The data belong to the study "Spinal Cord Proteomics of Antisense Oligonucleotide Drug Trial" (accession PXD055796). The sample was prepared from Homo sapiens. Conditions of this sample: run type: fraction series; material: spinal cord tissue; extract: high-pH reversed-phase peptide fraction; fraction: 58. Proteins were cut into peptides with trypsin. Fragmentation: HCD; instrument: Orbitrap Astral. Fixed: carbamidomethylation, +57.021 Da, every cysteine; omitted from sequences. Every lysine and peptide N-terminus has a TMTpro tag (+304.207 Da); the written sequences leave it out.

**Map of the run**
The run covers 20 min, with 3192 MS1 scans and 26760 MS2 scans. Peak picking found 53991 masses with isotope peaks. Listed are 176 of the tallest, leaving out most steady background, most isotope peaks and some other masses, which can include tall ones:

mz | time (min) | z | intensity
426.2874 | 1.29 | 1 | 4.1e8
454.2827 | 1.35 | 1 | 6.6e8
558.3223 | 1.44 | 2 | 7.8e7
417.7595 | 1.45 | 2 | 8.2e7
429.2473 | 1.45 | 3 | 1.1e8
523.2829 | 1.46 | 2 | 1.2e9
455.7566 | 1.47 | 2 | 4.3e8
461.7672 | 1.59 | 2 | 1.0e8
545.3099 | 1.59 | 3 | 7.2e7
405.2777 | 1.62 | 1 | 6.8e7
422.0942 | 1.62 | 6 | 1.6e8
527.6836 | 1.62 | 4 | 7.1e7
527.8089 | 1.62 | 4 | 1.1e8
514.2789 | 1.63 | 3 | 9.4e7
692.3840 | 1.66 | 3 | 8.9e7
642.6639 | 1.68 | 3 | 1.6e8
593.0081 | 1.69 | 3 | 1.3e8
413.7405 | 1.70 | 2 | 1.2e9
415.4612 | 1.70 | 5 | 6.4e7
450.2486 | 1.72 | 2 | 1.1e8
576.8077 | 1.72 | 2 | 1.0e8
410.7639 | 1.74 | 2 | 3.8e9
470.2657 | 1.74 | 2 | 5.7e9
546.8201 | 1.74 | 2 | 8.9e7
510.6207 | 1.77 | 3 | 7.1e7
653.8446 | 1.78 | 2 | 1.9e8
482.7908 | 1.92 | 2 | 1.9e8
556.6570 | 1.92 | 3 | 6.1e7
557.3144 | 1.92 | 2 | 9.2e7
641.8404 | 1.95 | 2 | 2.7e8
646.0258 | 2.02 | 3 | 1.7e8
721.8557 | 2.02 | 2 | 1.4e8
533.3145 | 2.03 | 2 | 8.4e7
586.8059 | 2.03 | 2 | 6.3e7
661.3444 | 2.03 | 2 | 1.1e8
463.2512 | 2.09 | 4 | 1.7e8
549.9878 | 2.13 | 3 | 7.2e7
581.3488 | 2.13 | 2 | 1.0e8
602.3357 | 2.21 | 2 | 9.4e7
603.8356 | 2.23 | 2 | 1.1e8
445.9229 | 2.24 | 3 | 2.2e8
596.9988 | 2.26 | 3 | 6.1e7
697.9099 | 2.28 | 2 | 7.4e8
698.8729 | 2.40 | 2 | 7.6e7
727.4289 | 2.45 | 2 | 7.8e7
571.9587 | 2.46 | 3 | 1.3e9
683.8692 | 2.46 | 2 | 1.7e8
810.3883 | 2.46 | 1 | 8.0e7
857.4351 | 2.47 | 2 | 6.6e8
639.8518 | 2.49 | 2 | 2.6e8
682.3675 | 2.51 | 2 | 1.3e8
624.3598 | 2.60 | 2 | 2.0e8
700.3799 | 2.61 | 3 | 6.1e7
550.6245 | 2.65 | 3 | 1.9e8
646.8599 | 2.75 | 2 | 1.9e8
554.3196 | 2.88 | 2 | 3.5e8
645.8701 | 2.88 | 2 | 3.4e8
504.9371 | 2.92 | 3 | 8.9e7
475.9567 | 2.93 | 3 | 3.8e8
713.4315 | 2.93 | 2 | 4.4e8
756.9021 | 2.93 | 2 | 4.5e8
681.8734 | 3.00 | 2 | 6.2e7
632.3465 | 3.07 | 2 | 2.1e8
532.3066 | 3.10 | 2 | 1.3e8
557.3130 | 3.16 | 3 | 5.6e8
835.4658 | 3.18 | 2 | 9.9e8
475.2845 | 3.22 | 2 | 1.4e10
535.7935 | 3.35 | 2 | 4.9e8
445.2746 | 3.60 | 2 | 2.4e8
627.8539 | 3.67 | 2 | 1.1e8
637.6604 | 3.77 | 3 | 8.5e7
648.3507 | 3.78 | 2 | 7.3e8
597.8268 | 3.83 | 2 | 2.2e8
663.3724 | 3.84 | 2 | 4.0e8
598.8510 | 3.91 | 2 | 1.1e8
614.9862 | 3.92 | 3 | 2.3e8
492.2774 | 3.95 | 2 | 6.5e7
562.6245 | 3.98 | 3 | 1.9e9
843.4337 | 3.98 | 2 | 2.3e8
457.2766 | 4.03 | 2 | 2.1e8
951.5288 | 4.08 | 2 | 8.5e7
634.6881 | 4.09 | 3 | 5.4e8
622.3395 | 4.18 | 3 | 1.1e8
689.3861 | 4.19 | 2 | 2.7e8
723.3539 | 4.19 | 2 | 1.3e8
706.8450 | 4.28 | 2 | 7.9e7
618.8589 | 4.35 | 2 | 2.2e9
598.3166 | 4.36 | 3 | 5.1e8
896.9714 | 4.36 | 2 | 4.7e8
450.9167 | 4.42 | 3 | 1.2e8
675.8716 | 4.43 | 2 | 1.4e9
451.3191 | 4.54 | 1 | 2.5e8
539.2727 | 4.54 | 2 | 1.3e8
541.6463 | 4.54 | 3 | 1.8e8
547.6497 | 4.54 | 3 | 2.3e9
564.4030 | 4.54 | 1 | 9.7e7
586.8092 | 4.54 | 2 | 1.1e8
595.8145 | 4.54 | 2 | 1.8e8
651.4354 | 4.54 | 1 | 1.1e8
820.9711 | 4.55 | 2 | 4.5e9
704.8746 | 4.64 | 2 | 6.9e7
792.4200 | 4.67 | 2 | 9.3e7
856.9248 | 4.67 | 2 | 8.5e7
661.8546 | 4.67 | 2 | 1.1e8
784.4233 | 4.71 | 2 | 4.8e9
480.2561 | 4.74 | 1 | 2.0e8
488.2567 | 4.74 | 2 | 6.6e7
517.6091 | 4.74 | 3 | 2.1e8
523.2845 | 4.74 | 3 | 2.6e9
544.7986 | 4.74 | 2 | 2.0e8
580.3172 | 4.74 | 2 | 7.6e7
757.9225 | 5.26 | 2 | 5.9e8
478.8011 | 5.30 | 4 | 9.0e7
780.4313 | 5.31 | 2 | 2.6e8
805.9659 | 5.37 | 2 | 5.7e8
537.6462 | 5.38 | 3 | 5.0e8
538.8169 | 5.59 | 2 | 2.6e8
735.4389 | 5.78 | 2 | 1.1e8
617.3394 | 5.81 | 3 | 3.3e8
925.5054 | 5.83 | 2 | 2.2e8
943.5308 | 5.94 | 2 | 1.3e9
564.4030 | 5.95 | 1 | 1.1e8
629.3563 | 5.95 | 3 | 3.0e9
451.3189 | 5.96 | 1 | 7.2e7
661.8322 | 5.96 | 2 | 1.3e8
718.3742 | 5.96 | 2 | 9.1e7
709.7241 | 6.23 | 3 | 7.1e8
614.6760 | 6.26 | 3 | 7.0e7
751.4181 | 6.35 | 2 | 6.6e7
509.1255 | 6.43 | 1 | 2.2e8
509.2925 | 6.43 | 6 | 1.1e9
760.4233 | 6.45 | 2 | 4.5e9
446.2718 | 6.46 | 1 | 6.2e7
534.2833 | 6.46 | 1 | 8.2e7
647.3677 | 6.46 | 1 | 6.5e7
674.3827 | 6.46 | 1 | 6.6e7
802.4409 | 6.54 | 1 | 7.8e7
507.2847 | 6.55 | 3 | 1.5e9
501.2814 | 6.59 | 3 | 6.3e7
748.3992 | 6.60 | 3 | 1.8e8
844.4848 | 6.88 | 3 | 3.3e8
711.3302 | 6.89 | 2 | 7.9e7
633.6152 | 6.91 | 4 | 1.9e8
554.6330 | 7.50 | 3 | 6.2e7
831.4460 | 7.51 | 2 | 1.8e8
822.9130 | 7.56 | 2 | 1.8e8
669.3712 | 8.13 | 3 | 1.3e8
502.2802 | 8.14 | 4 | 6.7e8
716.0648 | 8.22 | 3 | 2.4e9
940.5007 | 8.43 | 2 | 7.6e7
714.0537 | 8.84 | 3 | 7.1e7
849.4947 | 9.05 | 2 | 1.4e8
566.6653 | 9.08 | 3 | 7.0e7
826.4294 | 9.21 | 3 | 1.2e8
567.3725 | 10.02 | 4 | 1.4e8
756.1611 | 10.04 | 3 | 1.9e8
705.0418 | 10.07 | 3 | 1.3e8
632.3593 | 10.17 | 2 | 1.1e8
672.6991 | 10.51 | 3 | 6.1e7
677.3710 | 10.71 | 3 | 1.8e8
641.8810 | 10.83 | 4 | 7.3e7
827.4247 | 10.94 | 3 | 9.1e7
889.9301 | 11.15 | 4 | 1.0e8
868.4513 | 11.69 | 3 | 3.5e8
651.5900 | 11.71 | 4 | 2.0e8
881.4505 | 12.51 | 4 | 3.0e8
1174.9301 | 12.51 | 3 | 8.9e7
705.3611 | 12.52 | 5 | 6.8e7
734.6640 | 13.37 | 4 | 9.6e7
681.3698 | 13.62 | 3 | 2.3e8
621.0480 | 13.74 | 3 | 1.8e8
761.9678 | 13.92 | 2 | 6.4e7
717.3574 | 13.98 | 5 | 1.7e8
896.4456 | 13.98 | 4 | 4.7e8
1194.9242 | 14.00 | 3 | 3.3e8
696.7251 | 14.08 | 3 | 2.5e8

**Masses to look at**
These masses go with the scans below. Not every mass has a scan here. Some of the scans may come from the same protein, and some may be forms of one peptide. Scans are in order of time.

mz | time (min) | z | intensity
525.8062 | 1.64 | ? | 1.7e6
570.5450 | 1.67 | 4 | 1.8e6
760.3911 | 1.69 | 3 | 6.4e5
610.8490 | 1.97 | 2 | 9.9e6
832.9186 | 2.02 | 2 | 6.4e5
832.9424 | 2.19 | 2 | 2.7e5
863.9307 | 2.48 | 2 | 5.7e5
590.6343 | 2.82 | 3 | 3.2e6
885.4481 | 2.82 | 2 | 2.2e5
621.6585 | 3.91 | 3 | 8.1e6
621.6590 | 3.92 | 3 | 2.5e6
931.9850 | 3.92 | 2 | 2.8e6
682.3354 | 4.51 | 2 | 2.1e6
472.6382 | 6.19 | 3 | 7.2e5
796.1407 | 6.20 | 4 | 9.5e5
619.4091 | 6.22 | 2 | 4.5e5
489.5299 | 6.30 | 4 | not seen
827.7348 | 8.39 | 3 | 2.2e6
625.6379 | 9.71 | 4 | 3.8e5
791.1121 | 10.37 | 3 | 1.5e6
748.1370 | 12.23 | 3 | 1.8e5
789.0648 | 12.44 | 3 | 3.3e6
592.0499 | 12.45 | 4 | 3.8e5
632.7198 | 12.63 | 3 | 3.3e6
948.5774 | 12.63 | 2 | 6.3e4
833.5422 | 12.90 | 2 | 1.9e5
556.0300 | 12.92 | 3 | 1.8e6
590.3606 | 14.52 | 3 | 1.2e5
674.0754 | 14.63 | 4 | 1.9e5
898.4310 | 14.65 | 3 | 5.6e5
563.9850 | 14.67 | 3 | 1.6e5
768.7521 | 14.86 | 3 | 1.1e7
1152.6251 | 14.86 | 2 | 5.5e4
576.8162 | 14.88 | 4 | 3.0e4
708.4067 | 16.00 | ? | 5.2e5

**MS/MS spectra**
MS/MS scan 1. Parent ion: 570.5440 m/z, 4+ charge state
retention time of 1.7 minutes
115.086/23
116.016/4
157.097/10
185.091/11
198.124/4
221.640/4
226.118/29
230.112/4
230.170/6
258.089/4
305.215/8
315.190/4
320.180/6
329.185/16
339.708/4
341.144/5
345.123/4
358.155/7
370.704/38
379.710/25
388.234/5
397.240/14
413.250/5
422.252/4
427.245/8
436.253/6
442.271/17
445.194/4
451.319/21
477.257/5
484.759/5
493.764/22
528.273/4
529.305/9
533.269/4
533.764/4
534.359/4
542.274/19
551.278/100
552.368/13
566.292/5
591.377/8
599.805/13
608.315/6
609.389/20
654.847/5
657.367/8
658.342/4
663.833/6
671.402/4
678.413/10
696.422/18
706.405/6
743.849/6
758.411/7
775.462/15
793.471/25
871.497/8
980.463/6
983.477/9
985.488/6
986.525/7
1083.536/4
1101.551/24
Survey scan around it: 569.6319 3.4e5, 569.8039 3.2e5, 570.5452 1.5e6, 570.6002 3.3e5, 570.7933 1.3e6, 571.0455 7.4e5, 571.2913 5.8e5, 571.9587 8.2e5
Candidate peptides:
1. HSQTIDDPQCPSGTK - secure, 99%
Source protein: Collagen alpha-1(IV) chain (COL4A1, P02462)
Peak annotations:
* 451.319 = y1
* 552.368 = y2
* 609.389 = y3
* 696.422 = y4
* 793.471 = y5
* 397.240 = y5++
* 477.257 = y6++
* 442.271 = b1
* 221.640 = b1++
* 529.305 = b2
* 657.367 = b3
* 329.185 = b3++
* 758.411 = b4
* 379.710 = b4++
* 871.497 = b5
* 436.253 = b5++
* 986.525 = b6
* 493.764 = b6++
* 1101.551 = b7
* 551.278 = b7++
* 599.805 = b8++
* 663.833 = b9++
* 743.849 = b10++
* 534.359 = y2-H2O
* 591.377 = y3-H2O
* 678.413 = y4-H2O
* 339.708 = y4-H2O++
* 775.462 = y5-H2O
* 388.234 = y5-H2O++
* 320.180 = b3-H2O++
* 370.704 = b4-H2O++
* 427.245 = b5-H2O++
* 484.759 = b6-H2O++
* 1083.536 = b7-H2O
* 542.274 = b7-H2O++
* 566.292 = precursor-NH3++++
* 157.097 = internal PS-CO
* 185.091 = internal PS
* 198.124 = internal PQ-CO
* 226.118 = internal PQ
* 230.112 = internal QT
* 258.089 = internal CP
* 341.144 = internal DPQ
* 345.123 = internal CPS
* 445.194 = internal TIDD
* 305.215 = whole tag

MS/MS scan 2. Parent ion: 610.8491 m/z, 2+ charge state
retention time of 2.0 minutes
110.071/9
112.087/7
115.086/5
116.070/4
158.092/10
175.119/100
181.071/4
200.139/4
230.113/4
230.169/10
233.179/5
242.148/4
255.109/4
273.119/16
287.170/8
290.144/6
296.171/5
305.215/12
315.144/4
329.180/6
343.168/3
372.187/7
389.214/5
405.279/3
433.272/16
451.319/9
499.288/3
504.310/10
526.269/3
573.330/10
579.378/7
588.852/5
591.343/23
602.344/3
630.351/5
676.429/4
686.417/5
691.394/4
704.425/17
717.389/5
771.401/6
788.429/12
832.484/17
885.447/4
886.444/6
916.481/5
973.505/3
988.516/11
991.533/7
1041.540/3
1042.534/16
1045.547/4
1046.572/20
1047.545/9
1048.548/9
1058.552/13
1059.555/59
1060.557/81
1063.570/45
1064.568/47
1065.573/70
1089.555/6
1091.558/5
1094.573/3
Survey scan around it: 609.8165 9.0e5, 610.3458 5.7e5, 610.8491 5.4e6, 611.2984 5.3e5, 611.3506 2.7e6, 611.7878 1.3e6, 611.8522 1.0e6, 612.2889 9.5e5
Candidate peptides:
1. QASLQVDR - secure, 99%
Source protein: Contactin-associated protein-like 2 (CNTNAP2, Q9UHC6)
Peak annotations:
* 175.119 = y1
* 290.144 = y2
* 389.214 = y3
* 630.351 = y5
* 717.389 = y6
* 788.429 = y7
* 433.272 = b1
* 504.310 = b2
* 591.343 = b3
* 704.425 = b4
* 832.484 = b5
* 1046.572 = b7
* 158.092 = y1-NH3
* 273.119 = y2-NH3
* 372.187 = y3-NH3
* 771.401 = y7-NH3
* 573.330 = b3-H2O
* 686.417 = b4-H2O
* 405.279 = a1
* 676.429 = a4
* 329.180 = internal SLQ
* 112.087 = R-NH3 immonium
* 305.215 = whole tag

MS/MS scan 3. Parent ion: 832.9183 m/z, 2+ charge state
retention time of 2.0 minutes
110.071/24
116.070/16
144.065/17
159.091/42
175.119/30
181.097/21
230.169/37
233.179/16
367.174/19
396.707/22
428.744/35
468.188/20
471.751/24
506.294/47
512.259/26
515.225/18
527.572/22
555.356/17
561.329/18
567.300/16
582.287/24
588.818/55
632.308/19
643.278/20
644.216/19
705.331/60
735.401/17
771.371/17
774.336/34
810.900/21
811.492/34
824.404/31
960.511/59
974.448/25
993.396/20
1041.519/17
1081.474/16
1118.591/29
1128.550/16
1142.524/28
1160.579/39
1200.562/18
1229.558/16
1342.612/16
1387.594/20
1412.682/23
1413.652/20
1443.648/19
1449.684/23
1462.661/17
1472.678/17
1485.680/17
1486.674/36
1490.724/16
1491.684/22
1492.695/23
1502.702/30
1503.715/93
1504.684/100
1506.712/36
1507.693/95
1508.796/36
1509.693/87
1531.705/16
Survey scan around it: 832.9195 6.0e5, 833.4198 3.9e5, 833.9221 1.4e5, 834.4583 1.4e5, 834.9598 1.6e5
Candidate peptides:
1. SNQTGPAWAGSER - uncertain, 40%
Source protein: Eukaryotic translation initiation factor 2 subunit 2 (EIF2S2, P20042), if the peptide is right
Peak annotations:
* 175.119 = y1
* 705.331 = y6
* 506.294 = b2
* 735.401 = b4
* 960.511 = b7
* 1490.724 = b12
* 1142.524 = y11-NH3
* 824.404 = precursor-NH3++
* 159.091 = W immonium

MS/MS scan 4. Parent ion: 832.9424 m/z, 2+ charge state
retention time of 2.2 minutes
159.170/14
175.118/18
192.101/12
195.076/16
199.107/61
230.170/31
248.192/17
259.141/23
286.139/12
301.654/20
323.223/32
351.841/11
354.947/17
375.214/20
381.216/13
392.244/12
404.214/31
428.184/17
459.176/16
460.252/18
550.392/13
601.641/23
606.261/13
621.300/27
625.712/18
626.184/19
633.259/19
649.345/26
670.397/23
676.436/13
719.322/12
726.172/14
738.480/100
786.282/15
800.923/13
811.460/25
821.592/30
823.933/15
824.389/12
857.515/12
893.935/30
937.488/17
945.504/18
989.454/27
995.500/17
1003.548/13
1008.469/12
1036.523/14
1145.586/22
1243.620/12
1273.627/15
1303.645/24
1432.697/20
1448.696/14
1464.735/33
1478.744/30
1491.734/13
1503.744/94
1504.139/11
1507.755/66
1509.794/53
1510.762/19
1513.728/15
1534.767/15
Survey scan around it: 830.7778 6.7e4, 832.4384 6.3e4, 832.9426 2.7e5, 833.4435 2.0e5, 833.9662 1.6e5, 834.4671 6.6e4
Candidate peptides:
1. SGAQ[+0.9840]ASSTPLSPTR - favoured, 75%
Source protein: Prelamin-A/C (LMNA, P02545), if the peptide is right
Peak annotations:
* 175.118 = y1
* 460.252 = y4
* 670.397 = y6
* 945.504 = y9
* 1145.586 = y11
* 1273.627 = y13
* 392.244 = b1
* 649.345 = b4
* 995.500 = b8
* 259.141 = y2-NH3
* 823.933 = precursor-H2O++

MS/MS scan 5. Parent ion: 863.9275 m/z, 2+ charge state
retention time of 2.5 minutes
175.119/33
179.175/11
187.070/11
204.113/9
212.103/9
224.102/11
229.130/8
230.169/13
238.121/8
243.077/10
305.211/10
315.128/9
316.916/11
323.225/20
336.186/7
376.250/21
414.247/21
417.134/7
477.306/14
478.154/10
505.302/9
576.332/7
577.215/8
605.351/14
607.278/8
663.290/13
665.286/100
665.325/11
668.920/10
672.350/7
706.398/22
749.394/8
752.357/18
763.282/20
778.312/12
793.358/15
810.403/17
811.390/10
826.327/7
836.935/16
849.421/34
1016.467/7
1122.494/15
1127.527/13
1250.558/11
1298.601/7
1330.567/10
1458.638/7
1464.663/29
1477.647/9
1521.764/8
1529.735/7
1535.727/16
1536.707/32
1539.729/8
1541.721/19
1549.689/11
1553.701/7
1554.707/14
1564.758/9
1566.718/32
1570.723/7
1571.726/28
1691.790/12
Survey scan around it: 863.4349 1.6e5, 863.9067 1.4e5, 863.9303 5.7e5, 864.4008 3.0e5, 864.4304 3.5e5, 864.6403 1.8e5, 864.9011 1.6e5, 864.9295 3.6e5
Candidate peptides:
1. ATQTQIDAVCCR - secure, 99%
Source protein: HEAT repeat-containing protein 5A (HEATR5A, Q86XA9)
Peak annotations:
* 175.119 = y1
* 665.286 = y5
* 1122.494 = y9
* 1250.558 = y10
* 376.250 = b1
* 477.306 = b2
* 605.351 = b3
* 706.398 = b4
* 478.154 = y3-NH3
* 577.215 = y4-NH3
* 763.282 = y6-NH3
* 1535.727 = b11-NH3
* 305.211 = whole tag

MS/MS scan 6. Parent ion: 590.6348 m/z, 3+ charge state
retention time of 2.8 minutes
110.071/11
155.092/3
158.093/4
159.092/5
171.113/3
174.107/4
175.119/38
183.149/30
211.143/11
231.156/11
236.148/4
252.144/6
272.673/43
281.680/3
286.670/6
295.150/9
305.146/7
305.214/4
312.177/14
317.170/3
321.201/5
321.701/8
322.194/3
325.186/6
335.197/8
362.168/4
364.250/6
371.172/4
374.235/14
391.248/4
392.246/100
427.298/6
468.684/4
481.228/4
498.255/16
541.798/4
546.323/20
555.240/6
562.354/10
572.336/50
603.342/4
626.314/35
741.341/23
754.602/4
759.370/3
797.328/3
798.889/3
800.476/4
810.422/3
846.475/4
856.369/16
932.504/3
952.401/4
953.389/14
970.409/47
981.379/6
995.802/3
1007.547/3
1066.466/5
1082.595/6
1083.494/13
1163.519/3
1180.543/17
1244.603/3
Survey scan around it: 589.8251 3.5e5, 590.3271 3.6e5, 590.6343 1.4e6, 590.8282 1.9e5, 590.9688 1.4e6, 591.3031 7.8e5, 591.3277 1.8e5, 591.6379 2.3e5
Candidate peptides:
1. SPTPLNDDQWHR - secure, 99%
Source protein: Contactin-associated protein-like 2 (CNTNAP2, Q9UHC6)
Peak annotations:
* 175.119 = y1
* 312.177 = y2
* 498.255 = y3
* 626.314 = y4
* 741.341 = y5
* 371.172 = y5++
* 856.369 = y6
* 970.409 = y7
* 1083.494 = y8
* 1180.543 = y9
* 392.246 = b1
* 800.476 = b5
* 158.093 = y1-NH3
* 295.150 = y2-NH3
* 481.228 = y3-NH3
* 305.146 = y4-NH3++
* 362.168 = y5-H2O++
* 952.401 = y7-H2O
* 953.389 = y7-NH3
* 1066.466 = y8-NH3
* 1163.519 = y9-NH3
* 572.336 = b3-H2O
* 364.250 = a1
* 562.354 = a3
* 183.149 = internal PL-CO
* 211.143 = internal PL
* 325.186 = internal PLN
* 555.240 = internal PLNDD
* 110.071 = H immonium
* 159.092 = W immonium
* 305.214 = whole tag

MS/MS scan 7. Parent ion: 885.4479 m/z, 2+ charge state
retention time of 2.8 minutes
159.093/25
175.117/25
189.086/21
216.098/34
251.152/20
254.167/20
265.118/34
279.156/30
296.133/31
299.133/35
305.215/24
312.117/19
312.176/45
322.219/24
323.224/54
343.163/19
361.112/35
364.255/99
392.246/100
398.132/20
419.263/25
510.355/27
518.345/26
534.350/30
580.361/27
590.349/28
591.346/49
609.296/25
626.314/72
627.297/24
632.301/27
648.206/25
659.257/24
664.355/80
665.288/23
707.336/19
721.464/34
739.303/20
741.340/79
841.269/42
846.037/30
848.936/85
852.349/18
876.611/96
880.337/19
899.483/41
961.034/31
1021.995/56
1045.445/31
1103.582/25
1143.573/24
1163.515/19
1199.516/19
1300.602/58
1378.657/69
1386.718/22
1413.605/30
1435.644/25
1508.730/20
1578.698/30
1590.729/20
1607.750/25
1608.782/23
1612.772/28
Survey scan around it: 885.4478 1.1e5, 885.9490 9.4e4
Same neutral mass as scan 6, at another charge and at about the same time. Shared peaks include that scan's b1, y1, y2, y4 and y5.
Candidate peptides:
1. SPTPLNDDQWHR - secure, 99%
Source protein: Contactin-associated protein-like 2 (CNTNAP2, Q9UHC6)
Peak annotations:
* 175.117 = y1
* 312.176 = y2
* 626.314 = y4
* 741.340 = y5
* 1378.657 = y11
* 392.246 = b1
* 590.349 = b3
* 609.296 = y4-NH3
* 1163.515 = y9-NH3
* 632.301 = y10-H2O++
* 364.255 = a1
* 159.093 = W immonium
* 305.215 = whole tag

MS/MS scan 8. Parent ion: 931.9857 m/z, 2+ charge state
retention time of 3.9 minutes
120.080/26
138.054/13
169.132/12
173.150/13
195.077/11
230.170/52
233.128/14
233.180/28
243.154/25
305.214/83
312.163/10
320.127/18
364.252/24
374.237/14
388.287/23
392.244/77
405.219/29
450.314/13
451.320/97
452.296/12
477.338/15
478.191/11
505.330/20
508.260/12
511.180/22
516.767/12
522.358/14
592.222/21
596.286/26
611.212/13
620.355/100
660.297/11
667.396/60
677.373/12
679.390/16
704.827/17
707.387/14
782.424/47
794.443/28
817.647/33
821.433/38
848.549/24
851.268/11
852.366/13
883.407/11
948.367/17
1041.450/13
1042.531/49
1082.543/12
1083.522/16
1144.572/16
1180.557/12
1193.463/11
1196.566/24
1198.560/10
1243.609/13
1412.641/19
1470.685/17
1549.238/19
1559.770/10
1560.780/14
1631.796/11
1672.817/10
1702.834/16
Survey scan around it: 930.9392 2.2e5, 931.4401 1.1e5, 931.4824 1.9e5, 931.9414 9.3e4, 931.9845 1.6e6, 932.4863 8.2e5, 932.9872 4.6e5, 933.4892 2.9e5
Candidate peptides:
1. SIDSNPYDTDK - secure, 99%
Source protein: Vesicle-fusing ATPase (NSF, P46459)
Peak annotations:
* 451.320 = y1
* 667.396 = y3
* 782.424 = y4
* 1042.531 = y6
* 1243.609 = y8
* 392.244 = b1
* 505.330 = b2
* 620.355 = b3
* 707.387 = b4
* 821.433 = b5
* 1196.566 = b8
* 1412.641 = b10
* 364.252 = a1
* 477.338 = a2
* 679.390 = a4
* 592.222 = internal PYDTD
* 305.214 = whole tag

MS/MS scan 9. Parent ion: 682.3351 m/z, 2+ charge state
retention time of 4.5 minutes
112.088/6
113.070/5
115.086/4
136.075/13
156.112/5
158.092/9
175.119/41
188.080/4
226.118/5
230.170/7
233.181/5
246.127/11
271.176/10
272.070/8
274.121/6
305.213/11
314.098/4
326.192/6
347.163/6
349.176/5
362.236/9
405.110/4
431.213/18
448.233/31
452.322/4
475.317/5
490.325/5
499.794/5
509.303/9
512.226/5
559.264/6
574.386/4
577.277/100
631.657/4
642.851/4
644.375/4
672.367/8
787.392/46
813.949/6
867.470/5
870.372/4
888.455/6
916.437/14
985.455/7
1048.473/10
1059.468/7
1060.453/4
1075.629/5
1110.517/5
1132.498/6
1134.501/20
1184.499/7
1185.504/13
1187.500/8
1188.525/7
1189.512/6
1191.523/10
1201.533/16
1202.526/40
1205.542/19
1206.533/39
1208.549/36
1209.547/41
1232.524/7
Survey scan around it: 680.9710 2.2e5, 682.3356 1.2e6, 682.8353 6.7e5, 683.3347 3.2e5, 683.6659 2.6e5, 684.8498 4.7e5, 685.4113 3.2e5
Candidate peptides:
1. GFYDECLR - secure, 99%
Source protein: Serine/threonine-protein phosphatase 2A catalytic subunit alpha isoform (PPP2CA, P67775) (or a close relative)
Peak annotations:
* 175.119 = y1
* 448.233 = y3
* 577.277 = y4
* 362.236 = b1
* 509.303 = b2
* 672.367 = b3
* 787.392 = b4
* 916.437 = b5
* 158.092 = y1-NH3
* 271.176 = y2-NH3
* 559.264 = y4-H2O
* 644.375 = a3
* 246.127 = internal CL-CO
* 274.121 = internal CL
* 405.110 = internal DEC
* 112.088 = R-NH3 immonium
* 136.075 = Y immonium
* 305.213 = whole tag

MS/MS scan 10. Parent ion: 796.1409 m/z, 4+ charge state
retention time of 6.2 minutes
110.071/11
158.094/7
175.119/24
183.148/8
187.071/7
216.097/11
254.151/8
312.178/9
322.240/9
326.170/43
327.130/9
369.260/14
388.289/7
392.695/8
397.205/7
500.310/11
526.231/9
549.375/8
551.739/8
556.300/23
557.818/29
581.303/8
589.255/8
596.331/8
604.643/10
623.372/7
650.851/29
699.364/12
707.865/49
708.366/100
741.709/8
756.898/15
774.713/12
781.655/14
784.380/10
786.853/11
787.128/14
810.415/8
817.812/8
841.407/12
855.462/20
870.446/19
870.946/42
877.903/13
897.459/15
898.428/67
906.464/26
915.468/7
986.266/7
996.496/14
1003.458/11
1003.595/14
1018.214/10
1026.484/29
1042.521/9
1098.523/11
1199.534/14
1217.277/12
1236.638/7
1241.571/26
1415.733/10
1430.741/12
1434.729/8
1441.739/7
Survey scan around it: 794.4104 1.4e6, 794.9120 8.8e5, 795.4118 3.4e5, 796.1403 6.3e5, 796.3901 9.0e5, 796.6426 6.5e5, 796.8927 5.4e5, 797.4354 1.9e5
Candidate peptides:
1. KFDDGEDPLDAESQQGGGGNPFHR - secure, 99%
Source protein: DnaJ homolog subfamily C member 3 (DNAJC3, Q13217)
Peak annotations:
* 175.119 = y1
* 312.178 = y2
* 556.300 = y4
* 784.380 = y7
* 392.695 = y7++
* 841.407 = y8
* 898.428 = y9
* 1026.484 = y10
* 1241.571 = y12
* 369.260 = b1++
* 500.310 = b3++
* 557.818 = b4++
* 650.851 = b6++
* 1415.733 = b7
* 708.366 = b7++
* 756.898 = b8++
* 870.946 = b10++
* 906.464 = b11++
* 158.094 = y1-NH3
* 699.364 = b7-H2O++
* 897.459 = b11-H2O++
* 187.071 = internal GE
* 216.097 = internal SQ
* 326.170 = internal DPL
* 397.205 = internal PLDA
* 110.071 = H immonium

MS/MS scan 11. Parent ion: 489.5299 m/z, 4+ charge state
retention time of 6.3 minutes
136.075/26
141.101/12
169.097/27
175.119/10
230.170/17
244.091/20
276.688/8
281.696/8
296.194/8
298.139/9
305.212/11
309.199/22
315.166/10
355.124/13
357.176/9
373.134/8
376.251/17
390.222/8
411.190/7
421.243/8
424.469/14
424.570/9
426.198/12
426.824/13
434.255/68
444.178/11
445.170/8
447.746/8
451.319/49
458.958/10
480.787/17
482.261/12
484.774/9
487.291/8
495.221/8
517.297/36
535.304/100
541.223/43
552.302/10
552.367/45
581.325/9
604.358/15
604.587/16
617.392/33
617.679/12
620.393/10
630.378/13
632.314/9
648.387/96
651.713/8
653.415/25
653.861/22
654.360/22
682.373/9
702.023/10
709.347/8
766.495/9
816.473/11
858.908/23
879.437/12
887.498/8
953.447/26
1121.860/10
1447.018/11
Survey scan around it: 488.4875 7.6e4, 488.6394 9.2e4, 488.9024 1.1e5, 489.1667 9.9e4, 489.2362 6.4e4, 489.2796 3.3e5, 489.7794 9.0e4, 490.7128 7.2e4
Candidate peptides:
1. ETLPAEQDLTTK as its M+1 isotope - secure, 99%
Source protein: Proteasome subunit alpha type-1 (PSMA1, P25786)
Peak annotations:
* 451.319 = y1
* 552.367 = y2
* 276.688 = y2++
* 653.415 = y3
* 766.495 = y4
* 653.861 = y9++
* 434.255 = b1
* 535.304 = b2
* 648.387 = b3
* 816.473 = b5
* 517.297 = b2-H2O
* 630.378 = b3-H2O
* 620.393 = a3
* 484.774 = precursor-H2O++++
* 141.101 = internal PA-CO
* 169.097 = internal PA
* 244.091 = internal QD
* 298.139 = internal PAE
* 355.124 = internal EQD-H2O
* 357.176 = internal QDL
* 373.134 = internal EQD
* 426.198 = internal PAEQ
* 541.223 = internal PAEQD
* 305.212 = whole tag
* 654.360 = y9++ M+1

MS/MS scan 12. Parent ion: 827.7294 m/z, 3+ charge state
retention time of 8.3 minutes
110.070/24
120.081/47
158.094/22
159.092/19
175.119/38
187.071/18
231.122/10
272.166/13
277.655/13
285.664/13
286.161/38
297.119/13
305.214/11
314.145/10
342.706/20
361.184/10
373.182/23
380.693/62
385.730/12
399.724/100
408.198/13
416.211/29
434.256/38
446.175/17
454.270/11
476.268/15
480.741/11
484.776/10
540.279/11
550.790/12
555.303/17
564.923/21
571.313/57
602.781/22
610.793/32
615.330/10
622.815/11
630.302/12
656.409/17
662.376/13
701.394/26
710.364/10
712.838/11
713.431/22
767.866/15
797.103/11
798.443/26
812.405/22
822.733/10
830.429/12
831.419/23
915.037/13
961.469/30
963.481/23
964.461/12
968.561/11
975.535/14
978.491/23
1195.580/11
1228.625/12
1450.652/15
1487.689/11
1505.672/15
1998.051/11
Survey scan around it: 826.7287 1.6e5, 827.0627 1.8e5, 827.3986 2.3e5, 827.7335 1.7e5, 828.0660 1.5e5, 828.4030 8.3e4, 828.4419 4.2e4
Candidate peptides: unassigned

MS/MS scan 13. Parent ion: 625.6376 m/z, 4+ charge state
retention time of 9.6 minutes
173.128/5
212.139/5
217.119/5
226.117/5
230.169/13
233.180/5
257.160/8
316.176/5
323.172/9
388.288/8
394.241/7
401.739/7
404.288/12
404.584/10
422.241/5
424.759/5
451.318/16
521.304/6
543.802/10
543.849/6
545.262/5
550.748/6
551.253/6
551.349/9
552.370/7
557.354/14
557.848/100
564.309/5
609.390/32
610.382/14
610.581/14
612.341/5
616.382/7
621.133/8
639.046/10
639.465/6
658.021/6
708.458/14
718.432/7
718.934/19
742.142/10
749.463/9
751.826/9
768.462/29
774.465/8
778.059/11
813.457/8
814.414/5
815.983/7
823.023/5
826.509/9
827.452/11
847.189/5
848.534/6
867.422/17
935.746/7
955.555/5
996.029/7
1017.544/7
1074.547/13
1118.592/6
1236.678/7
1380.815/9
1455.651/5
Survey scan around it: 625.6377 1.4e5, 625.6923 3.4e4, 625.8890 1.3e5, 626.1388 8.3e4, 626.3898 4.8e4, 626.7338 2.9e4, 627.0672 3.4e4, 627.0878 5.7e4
Candidate peptides:
1. FVMKPPQVVRVGTK as its M+1 isotope - uncertain, 60%
2. FVMKPPQ[+0.9840]VVRVGTK - outside chance, 30%
A deamidated peptide is hard to tell from a heavier isotope of the unmodified one.
Source protein: Eukaryotic translation initiation factor 2 subunit 2 (EIF2S2, P20042)
Peak annotations, taking the likeliest candidate:
* 451.318 = y1
* 552.370 = y2
* 609.390 = y3
* 708.458 = y4
* 551.349 = b2
* 557.848 = b4++
* 718.934 = b7++
* 768.462 = b8++
* 621.133 = precursor-NH3++++
* 323.172 = internal PPQ
* 422.241 = internal PPQV
* 521.304 = internal PPQVV

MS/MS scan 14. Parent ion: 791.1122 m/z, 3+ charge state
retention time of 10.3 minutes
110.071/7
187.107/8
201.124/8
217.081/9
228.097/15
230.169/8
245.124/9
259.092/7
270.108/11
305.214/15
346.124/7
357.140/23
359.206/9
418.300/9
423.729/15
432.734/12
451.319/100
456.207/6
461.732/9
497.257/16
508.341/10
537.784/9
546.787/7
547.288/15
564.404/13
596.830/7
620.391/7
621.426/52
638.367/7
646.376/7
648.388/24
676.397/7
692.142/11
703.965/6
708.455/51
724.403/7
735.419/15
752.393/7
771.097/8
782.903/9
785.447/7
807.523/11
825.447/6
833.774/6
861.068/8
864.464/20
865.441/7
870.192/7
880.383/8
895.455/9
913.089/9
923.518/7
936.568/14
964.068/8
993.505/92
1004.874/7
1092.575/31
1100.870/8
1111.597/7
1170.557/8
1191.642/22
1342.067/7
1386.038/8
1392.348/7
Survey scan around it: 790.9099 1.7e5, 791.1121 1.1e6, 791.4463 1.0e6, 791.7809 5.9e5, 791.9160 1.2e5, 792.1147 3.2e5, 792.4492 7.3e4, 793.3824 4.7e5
Candidate peptides:
1. ITESEEVVSR[+0.9840]EVSGIK - probable, 90%
Source protein: Prelamin-A/C (LMNA, P02545)
Peak annotations:
* 451.319 = y1
* 564.404 = y2
* 621.426 = y3
* 708.455 = y4
* 807.523 = y5
* 936.568 = y6
* 418.300 = b1
* 648.388 = b3
* 735.419 = b4
* 864.464 = b5
* 993.505 = b6
* 1092.575 = b7
* 1191.642 = b8
* 782.903 = b11++
* 895.455 = b14-H2O++
* 620.391 = a3
* 187.107 = internal VS
* 217.081 = internal ES
* 245.124 = internal SR[+0.9840]
* 259.092 = internal EE
* 346.124 = internal ESE
* 305.214 = whole tag

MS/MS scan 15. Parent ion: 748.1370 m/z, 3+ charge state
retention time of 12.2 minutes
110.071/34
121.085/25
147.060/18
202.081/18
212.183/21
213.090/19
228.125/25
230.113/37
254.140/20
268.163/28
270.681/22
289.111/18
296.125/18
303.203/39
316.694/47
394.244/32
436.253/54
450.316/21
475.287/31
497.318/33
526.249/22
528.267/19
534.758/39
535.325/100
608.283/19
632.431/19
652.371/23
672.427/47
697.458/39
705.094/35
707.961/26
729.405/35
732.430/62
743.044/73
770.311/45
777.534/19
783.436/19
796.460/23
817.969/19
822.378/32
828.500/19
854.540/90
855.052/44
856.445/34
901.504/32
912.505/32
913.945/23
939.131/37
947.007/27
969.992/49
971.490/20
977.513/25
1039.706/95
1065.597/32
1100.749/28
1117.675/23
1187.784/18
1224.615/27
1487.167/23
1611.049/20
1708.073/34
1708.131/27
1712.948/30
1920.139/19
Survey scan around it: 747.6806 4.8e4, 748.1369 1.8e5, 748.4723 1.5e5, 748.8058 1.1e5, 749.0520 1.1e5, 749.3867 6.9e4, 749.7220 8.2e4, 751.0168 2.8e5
Candidate peptides:
1. MVPPVQVSPLIKLGR - secure, 99%
Source protein: ATP synthase F(0) complex subunit e, mitochondrial (ATP5ME, P56385)
Peak annotations:
* 777.534 = y4
* 1100.749 = y7
* 1187.784 = y8
* 707.961 = y10++
* 1611.049 = y12
* 1708.073 = y13
* 854.540 = y13++
* 436.253 = b1
* 535.325 = b2
* 828.500 = b5

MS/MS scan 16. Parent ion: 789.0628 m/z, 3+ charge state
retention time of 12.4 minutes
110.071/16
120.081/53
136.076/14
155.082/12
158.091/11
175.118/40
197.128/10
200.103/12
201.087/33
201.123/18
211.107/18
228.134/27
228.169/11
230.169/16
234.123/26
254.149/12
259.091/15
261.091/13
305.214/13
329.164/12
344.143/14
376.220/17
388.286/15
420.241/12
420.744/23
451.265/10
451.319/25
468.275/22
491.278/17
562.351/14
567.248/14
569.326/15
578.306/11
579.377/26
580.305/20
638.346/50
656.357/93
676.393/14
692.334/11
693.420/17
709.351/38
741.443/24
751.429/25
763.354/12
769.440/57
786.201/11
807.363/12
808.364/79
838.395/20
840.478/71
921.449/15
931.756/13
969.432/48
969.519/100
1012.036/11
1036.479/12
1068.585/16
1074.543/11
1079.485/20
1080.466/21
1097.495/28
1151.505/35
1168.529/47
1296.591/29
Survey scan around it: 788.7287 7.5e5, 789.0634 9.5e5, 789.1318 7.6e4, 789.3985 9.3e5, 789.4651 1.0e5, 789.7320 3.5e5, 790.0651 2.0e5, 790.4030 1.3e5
Candidate peptides:
1. DASDDLDDLNFFNQK - secure, 99%
Source protein: Eukaryotic translation initiation factor 2 subunit 2 (EIF2S2, P20042)
Peak annotations:
* 451.319 = y1
* 579.377 = y2
* 693.420 = y3
* 420.744 = y4++
* 420.241 = b1
* 491.278 = b2
* 578.306 = b3
* 808.364 = b5
* 921.449 = b6
* 1036.479 = b7
* 1151.505 = b8
* 562.351 = y2-NH3
* 676.393 = y3-NH3
* 656.357 = y8-H2O++
* 344.143 = internal DDL
* 120.081 = F immonium
* 305.214 = whole tag
Probable second peptide in the scan: YTSIAEVQAQMEEEYLR, 3+, precursor 788.73. Ions: y1 175.118, y3 451.265, b2 569.326, y4 580.305, y5 709.351, b4 769.440, y6 838.395, b5 840.478, y7 969.432, b6 969.519, b7 1068.585, y8 1097.495, y9 1168.529, y10 1296.591

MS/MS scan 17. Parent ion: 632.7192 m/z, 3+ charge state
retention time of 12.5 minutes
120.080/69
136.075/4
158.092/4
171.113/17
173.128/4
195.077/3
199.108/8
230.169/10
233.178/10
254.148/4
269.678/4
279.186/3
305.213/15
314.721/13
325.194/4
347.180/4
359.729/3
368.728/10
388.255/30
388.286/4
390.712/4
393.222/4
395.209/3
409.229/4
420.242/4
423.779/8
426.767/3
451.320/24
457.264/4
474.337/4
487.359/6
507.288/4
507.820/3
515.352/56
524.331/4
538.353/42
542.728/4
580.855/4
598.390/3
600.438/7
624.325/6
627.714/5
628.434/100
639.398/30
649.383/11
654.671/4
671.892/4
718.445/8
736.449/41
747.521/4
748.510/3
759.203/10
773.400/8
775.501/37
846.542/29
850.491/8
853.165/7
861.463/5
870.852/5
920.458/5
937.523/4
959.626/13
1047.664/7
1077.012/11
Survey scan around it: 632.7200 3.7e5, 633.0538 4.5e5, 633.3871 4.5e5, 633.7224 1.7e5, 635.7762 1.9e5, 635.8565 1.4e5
Candidate peptides:
1. PIIFALSNPTSK - secure, 99%
Source protein: NADP-dependent malic enzyme (ME1, P48163) (or a close relative)
Peak annotations:
* 451.320 = y1
* 538.353 = y2
* 269.678 = y2++
* 639.398 = y3
* 736.449 = y4
* 368.728 = y4++
* 850.491 = y5
* 937.523 = y6
* 515.352 = b2
* 628.434 = b3
* 775.501 = b4
* 846.542 = b5
* 959.626 = b6
* 718.445 = y4-H2O
* 359.729 = y4-H2O++
* 487.359 = a2
* 600.438 = a3
* 171.113 = internal PT-CO
* 199.108 = internal PT
* 120.080 = F immonium
* 305.213 = whole tag

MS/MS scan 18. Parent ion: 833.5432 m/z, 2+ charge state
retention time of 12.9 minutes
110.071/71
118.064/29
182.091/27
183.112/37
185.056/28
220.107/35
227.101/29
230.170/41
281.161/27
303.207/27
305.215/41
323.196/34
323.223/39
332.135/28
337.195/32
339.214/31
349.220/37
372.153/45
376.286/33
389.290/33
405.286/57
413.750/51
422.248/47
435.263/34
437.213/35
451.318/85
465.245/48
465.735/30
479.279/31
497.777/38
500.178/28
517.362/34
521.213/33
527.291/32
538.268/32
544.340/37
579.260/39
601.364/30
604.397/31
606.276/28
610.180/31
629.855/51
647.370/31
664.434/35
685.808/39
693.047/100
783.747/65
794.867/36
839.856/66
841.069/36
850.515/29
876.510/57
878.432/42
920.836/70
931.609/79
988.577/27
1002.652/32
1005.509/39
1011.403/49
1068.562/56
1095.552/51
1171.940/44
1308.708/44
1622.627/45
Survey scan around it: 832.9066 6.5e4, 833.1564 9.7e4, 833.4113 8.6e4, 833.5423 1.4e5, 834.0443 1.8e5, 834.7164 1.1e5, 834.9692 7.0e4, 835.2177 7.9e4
Candidate peptides:
1. VLSTLLAVNK - probable, 90%
Source protein: Rho guanine nucleotide exchange factor 6 (ARHGEF6, Q15052)
Peak annotations:
* 451.318 = y1
* 664.434 = y3
* 517.362 = b2
* 604.397 = b3
* 931.609 = b6
* 1002.652 = b7
* 376.286 = a1
* 305.215 = whole tag

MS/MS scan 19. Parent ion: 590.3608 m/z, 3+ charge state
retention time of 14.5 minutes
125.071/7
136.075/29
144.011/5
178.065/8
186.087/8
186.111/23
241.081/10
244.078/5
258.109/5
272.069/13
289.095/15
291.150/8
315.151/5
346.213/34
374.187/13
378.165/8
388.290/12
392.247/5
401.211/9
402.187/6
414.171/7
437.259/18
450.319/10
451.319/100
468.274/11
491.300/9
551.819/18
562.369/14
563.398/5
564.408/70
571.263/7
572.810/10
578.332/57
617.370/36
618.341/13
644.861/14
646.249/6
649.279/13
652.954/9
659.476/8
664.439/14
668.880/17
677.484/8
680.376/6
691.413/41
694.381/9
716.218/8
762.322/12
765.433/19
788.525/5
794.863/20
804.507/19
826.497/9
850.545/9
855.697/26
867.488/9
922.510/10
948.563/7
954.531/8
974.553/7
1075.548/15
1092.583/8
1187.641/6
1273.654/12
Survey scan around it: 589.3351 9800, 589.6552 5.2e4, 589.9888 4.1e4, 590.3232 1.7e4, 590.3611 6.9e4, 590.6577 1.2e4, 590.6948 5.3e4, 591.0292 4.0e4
Candidate peptides:
1. LCILCQILK - secure, 99%
Source protein: Spatacsin (SPG11, Q96JI7)
Peak annotations:
* 451.319 = y1
* 564.408 = y2
* 677.484 = y3
* 578.332 = b2
* 691.413 = b3
* 804.507 = b4
* 1092.583 = b6
* 659.476 = y3-H2O
* 788.525 = y4-NH3
* 948.563 = y5-NH3
* 1075.548 = b6-NH3
* 1187.641 = b7-H2O

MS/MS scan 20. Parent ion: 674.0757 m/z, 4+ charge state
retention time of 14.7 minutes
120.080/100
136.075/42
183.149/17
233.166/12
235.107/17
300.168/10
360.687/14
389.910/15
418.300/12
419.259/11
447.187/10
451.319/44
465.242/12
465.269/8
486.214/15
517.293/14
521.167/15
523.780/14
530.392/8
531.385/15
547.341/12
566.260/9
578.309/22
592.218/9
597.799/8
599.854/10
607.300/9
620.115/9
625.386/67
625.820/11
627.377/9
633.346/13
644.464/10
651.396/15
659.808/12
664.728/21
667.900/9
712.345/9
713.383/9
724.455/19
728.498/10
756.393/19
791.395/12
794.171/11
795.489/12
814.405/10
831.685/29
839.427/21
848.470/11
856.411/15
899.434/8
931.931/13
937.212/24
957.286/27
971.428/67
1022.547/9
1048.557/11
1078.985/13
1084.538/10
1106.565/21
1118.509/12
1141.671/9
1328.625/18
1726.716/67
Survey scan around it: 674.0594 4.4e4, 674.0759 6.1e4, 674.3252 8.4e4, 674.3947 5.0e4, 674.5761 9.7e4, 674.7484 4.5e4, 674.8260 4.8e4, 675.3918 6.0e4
Candidate peptides:
1. GSEYDDFLDEFM[+15.9949]EAVSSK - probable, 90%
Source protein: NADP-dependent malic enzyme (ME1, P48163)
Peak annotations:
* 451.319 = y1
* 625.386 = y3
* 724.455 = y4
* 795.489 = y5
* 578.309 = b3
* 856.411 = b5
* 971.428 = b6
* 1118.509 = b7
* 120.080 = F immonium
* 136.075 = Y immonium

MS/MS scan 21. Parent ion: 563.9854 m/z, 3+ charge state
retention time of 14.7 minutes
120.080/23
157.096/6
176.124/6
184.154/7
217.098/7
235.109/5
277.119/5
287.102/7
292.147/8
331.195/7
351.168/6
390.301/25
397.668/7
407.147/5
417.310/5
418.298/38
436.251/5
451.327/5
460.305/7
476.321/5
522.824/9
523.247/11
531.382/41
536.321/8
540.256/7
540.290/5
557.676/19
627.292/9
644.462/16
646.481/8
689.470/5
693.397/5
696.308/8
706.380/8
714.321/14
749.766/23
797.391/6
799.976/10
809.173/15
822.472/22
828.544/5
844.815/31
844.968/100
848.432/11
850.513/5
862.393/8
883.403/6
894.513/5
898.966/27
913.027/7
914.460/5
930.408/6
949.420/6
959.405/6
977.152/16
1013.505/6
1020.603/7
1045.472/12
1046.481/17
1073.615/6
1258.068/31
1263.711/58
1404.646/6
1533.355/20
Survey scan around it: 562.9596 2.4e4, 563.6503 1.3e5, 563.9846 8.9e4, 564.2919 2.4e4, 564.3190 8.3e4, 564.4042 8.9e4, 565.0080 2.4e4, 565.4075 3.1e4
Candidate peptides:
1. ILLPSFSSFMSR as its M+1 isotope - secure, 99%
Source protein: Guided entry of tail-anchored proteins factor 1 (GET1, O00258)
Peak annotations:
* 540.256 = y4
* 627.292 = y5
* 714.321 = y6
* 1045.472 = y9
* 523.247 = y9++
* 418.298 = b1
* 531.382 = b2
* 644.462 = b3
* 828.544 = b5
* 696.308 = y6-H2O
* 930.408 = y8-H2O
* 390.301 = a1
* 844.968 = precursor++
* 120.080 = F immonium
* 1046.481 = y9 M+1

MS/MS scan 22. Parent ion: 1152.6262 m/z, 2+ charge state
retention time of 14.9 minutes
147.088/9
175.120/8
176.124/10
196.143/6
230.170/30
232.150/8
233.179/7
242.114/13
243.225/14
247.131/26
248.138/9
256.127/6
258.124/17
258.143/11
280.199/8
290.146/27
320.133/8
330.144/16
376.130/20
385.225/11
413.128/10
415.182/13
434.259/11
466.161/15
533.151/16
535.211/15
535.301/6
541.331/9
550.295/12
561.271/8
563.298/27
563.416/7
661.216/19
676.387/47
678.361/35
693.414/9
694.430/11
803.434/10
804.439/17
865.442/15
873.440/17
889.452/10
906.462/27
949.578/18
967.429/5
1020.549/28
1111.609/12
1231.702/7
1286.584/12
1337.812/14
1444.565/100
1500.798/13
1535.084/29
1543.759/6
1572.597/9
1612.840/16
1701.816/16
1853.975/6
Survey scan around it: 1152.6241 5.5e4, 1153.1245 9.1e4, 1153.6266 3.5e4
Candidate peptides:
1. EEIQPGDIVIIDQFIDR - secure, 99%
Source protein: S-methyl-5'-thioadenosine phosphorylase (MTAP, Q13126)
Peak annotations:
* 175.120 = y1
* 290.146 = y2
* 550.295 = y4
* 678.361 = y5
* 906.462 = y7
* 1231.702 = y10
* 1500.798 = y13
* 434.259 = b1
* 563.298 = b2
* 676.387 = b3
* 804.439 = b4
* 385.225 = y3-H2O
* 889.452 = y7-NH3
* 1853.975 = y16-NH3
* 535.301 = a2

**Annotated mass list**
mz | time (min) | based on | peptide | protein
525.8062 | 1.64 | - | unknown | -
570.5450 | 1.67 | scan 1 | HSQTIDDPQCPSGTK | COL4A1
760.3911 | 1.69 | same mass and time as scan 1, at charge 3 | HSQTIDDPQCPSGTK | COL4A1
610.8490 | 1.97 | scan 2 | QASLQVDR | CNTNAP2
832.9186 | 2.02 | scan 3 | SNQTGPAWAGSER (only a guess) | EIF2S2, if the peptide is right
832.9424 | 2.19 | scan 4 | SGAQ[+0.9840]ASSTPLSPTR (uncertain) | LMNA, if the peptide is right
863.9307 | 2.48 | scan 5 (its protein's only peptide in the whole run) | ATQTQIDAVCCR | HEATR5A (rests on one peptide)
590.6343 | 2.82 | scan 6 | SPTPLNDDQWHR | CNTNAP2
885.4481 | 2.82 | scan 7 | SPTPLNDDQWHR | CNTNAP2
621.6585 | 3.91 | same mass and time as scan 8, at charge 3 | SIDSNPYDTDK | NSF
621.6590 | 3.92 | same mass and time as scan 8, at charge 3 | SIDSNPYDTDK | NSF
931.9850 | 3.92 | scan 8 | SIDSNPYDTDK | NSF
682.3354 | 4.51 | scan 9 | GFYDECLR | PPP2CA (or a close relative)
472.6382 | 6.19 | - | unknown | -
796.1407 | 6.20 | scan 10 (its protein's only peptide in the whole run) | KFDDGEDPLDAESQQGGGGNPFHR | DNAJC3 (rests on one peptide)
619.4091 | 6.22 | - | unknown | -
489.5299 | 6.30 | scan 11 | ETLPAEQDLTTK as its M+1 isotope | PSMA1
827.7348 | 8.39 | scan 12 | unknown | -
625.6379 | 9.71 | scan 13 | FVMKPPQVVRVGTK as its M+1 isotope (uncertain) | EIF2S2
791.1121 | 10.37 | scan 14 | ITESEEVVSR[+0.9840]EVSGIK | LMNA
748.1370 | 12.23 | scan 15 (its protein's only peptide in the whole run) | MVPPVQVSPLIKLGR | ATP5ME (rests on one peptide)
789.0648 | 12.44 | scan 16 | DASDDLDDLNFFNQK | EIF2S2
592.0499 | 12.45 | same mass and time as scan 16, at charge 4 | DASDDLDDLNFFNQK | EIF2S2
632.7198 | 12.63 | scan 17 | PIIFALSNPTSK | ME1 (or a close relative)
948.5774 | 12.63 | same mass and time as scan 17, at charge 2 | PIIFALSNPTSK | ME1 (or a close relative)
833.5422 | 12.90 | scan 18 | VLSTLLAVNK | ARHGEF6
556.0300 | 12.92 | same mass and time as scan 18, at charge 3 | VLSTLLAVNK | ARHGEF6
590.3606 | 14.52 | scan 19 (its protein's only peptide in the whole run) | LCILCQILK | SPG11 (rests on one peptide)
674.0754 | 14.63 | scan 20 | GSEYDDFLDEFM[+15.9949]EAVSSK | ME1
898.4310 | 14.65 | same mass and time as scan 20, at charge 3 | GSEYDDFLDEFM[+15.9949]EAVSSK | ME1
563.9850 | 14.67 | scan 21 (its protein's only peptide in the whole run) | ILLPSFSSFMSR as its M+1 isotope | GET1 (rests on one peptide)
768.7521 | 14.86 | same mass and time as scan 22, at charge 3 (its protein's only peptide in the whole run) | EEIQPGDIVIIDQFIDR | MTAP (rests on one peptide)
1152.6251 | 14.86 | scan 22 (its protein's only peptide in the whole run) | EEIQPGDIVIIDQFIDR | MTAP (rests on one peptide)
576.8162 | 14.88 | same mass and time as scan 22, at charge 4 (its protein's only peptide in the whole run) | EEIQPGDIVIIDQFIDR | MTAP (rests on one peptide)
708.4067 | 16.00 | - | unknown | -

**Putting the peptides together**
- Scans 2, 6 and 7: 2 peptides of Contactin-associated protein-like 2 (CNTNAP2, Q9UHC6). These scans cover residues 873-884 and 893-900 of its 1331 residues.
- Scans 13 and 16: 2 peptides of Eukaryotic translation initiation factor 2 subunit 2 (EIF2S2, P20042). These scans cover residues 65-79 and 202-215 of its 333 residues. Scan 3 may belong here too.
- Scans 17 and 20: 2 peptides of NADP-dependent malic enzyme (ME1, P48163). These scans cover residues 218-235 and 401-412 of its 572 residues. 1 of the peptides could also come from a close relative.